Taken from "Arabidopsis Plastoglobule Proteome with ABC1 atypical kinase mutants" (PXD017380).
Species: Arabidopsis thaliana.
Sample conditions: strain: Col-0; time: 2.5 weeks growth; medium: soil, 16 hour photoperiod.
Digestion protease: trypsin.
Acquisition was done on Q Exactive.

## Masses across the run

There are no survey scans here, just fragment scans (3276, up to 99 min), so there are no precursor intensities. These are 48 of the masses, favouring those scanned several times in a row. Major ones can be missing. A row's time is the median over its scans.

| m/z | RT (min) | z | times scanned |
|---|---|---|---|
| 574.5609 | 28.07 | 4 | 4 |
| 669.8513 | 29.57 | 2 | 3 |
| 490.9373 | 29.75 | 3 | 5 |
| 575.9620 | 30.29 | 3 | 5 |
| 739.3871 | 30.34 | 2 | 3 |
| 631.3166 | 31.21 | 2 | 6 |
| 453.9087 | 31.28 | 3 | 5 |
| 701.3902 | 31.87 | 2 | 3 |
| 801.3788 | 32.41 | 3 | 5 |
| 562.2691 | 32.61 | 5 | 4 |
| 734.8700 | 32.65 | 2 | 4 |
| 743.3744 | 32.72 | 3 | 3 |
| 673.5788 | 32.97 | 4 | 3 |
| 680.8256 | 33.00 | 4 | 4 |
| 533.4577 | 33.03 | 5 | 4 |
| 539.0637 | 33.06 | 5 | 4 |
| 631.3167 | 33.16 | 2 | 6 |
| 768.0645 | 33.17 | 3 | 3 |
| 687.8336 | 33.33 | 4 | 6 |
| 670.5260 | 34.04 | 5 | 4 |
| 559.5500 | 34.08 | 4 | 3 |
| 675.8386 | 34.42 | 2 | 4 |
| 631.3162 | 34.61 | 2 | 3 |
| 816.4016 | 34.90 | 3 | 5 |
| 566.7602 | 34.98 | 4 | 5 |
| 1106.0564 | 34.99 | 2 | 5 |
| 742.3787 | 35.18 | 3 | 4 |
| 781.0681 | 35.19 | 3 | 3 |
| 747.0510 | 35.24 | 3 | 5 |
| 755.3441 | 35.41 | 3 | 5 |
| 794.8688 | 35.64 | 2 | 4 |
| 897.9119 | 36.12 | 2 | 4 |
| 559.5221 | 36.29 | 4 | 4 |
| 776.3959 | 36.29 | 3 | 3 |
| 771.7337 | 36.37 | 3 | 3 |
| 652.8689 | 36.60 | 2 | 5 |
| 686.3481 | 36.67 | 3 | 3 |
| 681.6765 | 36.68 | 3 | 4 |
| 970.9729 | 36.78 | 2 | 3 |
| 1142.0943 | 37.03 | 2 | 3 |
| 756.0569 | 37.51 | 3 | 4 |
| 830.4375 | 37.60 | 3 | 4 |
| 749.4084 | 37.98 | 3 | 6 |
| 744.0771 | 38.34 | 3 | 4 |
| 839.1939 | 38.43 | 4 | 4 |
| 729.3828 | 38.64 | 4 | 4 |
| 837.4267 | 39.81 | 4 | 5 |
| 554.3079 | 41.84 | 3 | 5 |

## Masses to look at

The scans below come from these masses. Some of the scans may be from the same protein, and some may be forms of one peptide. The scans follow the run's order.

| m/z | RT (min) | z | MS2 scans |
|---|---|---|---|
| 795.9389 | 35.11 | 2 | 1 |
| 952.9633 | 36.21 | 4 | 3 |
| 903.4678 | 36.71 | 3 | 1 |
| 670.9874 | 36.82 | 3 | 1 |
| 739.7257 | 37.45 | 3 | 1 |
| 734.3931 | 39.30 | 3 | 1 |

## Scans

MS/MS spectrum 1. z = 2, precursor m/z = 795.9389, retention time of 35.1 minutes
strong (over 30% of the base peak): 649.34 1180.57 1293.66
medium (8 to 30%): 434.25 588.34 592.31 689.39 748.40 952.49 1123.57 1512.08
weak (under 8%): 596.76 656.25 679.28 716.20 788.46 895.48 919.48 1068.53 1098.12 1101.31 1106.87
Candidate: VVVLGGNGFVGSAIC[Propionamide]K (confidence 70%)
Source protein: Uncharacterized protein At1g32220, chloroplastic (At1g32220, Q9FVR6), if the peptide is right
Marked peaks:
- y3, 434.25
- y5, 592.31
- y6, 649.34
- y7, 748.40
- y8, 895.48
- y9, 952.49
- y11, 1123.57
- y12, 1180.57
- y13, 1293.66

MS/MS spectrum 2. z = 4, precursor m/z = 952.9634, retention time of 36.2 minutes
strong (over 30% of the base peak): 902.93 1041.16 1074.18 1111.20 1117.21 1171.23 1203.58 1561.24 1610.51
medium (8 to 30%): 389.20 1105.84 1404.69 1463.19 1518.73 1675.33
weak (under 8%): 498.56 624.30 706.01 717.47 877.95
Candidate: no peptide assigned

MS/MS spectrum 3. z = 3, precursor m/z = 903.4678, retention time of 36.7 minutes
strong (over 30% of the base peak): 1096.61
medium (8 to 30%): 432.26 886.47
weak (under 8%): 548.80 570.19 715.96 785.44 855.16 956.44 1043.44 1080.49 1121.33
Candidate: VKMDEVGGLNLTM[Oxidation]AHPLEC[Carbamidomethyl]ILVPR (confidence 30%) / VKM[Oxidation]DEVGGLNLTMAHPLEC[Carbamidomethyl]ILVPR (confidence 25%)
Source protein: Cytochrome P450 705A20 (CYP705A20, Q9LJY7), if the peptide is right
Marked peaks (first sequence):
- y9^2, 548.80
- y7, 886.47
- y9, 1096.61

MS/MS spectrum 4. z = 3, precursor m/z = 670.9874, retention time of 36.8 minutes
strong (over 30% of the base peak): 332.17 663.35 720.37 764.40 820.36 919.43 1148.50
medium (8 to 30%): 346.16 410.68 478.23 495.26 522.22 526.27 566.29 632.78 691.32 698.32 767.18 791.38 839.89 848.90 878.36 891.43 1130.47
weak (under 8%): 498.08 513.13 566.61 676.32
Candidate: GVNPWIEVDGGVTPANAYK with an aluminium ion in place of three protons (+23.958 Da); the site is not settled (confidence 40%)
Source protein: Ribulose-5-phosphate-3-epimerase, chloroplastic (RPE, Q9SAU2), if the peptide is right
Marked peaks:
- y6^2, 332.17
- y4-17, 478.23
- y4, 495.26
- y5, 566.29
- y6, 663.35
- y7, 764.40
- b7, 820.36
- a8, 891.43
- b8, 919.43
- b11, 1148.50

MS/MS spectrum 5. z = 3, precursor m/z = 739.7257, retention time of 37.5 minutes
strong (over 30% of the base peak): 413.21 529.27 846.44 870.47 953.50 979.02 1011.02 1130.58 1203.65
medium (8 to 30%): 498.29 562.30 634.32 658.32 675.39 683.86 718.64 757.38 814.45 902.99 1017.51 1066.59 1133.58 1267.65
Candidate: PVTDLPLDVHLM[Oxidation]IVEPEQR (confidence 99%)
Source protein: Ribulose-5-phosphate-3-epimerase, chloroplastic (RPE, Q9SAU2)
Marked peaks:
- b4, 413.21
- y4, 529.27
- internal PLDVH, 562.30
- y10^2, 634.32
- y5, 658.32
- internal PLDVHL, 675.39
- y11^2, 683.86
- y6, 757.38
- y14-64^2, 814.45
- y14^2, 846.44
- y7, 870.47
- y15^2, 902.99
- y8-64, 953.50
- y17-64^2, 979.02
- y17^2, 1011.02
- y8, 1017.51
- y9-64, 1066.59
- y9, 1130.58
- y10-64, 1203.65
- y10, 1267.65

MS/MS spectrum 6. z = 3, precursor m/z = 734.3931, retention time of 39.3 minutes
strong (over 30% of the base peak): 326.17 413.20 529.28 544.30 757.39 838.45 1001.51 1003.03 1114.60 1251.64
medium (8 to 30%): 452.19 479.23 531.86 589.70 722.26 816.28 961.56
Compared with scan 5, this peptide measures about 16.00 Da lighter. Recurring here: that scan's b4, y4 and y6. Moved by the same mass, divided by the ion's charge: that scan's y8 to 1001.51, y9 to 1114.60, y10 to 1251.64, y14^2 to 838.45, y17^2 to 1003.03.
Candidate: PVTDLPLDVHLMIVEPEQR (confidence 90%)
Source protein: Ribulose-5-phosphate-3-epimerase, chloroplastic (RPE, Q9SAU2)
Marked peaks:
- b4, 413.20
- y4, 529.28
- b10^2, 544.30
- y6, 757.39
- y14^2, 838.45
- y8, 1001.51
- y17^2, 1003.03
- y9, 1114.60
- y10, 1251.64

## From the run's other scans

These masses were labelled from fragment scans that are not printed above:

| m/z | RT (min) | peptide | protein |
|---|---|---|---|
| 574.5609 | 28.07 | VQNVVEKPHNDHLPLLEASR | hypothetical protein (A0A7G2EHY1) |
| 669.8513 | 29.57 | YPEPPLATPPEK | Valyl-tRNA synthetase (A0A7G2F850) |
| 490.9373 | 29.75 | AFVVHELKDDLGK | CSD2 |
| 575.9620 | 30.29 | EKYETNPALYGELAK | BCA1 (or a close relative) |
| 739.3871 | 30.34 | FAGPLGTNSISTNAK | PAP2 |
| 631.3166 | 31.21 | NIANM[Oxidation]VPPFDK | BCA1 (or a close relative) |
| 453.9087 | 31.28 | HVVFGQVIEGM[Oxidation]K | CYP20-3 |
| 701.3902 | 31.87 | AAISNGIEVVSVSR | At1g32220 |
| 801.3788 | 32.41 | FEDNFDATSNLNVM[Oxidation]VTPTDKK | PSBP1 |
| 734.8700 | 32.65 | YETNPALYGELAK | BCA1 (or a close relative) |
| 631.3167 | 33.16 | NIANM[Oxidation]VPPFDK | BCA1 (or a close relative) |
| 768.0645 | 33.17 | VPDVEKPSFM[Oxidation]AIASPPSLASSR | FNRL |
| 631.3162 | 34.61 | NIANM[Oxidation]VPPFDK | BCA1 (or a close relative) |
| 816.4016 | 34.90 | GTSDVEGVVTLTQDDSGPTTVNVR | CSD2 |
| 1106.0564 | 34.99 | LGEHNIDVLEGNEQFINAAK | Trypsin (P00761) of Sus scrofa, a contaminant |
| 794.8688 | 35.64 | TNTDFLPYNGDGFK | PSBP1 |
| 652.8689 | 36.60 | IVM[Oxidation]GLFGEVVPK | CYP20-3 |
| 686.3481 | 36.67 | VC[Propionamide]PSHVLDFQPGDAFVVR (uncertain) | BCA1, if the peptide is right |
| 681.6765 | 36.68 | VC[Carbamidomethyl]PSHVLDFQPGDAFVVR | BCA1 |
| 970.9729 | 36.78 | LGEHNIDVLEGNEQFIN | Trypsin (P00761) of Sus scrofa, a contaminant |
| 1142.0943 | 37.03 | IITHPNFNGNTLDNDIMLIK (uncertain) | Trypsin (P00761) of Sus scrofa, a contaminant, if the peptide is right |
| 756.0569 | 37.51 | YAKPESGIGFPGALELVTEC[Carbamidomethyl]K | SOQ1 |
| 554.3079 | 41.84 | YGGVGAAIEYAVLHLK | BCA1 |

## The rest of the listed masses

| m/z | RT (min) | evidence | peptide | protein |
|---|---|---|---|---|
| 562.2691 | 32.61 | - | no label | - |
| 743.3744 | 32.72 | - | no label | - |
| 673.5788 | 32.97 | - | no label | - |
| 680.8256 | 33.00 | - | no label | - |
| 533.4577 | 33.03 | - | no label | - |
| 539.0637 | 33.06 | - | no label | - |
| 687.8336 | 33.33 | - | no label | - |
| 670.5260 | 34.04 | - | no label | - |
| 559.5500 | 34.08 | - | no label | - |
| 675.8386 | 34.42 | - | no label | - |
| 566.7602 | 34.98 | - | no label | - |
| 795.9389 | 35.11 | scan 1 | VVVLGGNGFVGSAIC[Propionamide]K (uncertain) | At1g32220, if the peptide is right |
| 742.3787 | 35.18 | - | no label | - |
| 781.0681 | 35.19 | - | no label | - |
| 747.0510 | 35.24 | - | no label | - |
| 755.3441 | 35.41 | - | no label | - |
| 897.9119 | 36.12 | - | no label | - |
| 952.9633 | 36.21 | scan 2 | no label | - |
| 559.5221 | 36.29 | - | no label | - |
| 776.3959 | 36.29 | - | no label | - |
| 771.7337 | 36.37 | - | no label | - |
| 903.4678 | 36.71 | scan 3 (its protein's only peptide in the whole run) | VKMDEVGGLNLTM[Oxidation]AHPLEC[Carbamidomethyl]ILVPR (only a guess) | CYP705A20, if the peptide is right (rests on one peptide) |
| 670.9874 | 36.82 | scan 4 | GVNPWIEVDGGVTPANAYK plus an aluminium ion in place of three protons (+23.958 Da), site not determined (only a guess) | RPE, if the peptide is right |
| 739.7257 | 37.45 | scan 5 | PVTDLPLDVHLM[Oxidation]IVEPEQR | RPE |
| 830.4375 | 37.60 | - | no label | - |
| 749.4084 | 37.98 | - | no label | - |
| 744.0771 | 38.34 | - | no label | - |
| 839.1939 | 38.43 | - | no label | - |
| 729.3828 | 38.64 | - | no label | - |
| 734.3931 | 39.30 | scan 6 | PVTDLPLDVHLMIVEPEQR | RPE |
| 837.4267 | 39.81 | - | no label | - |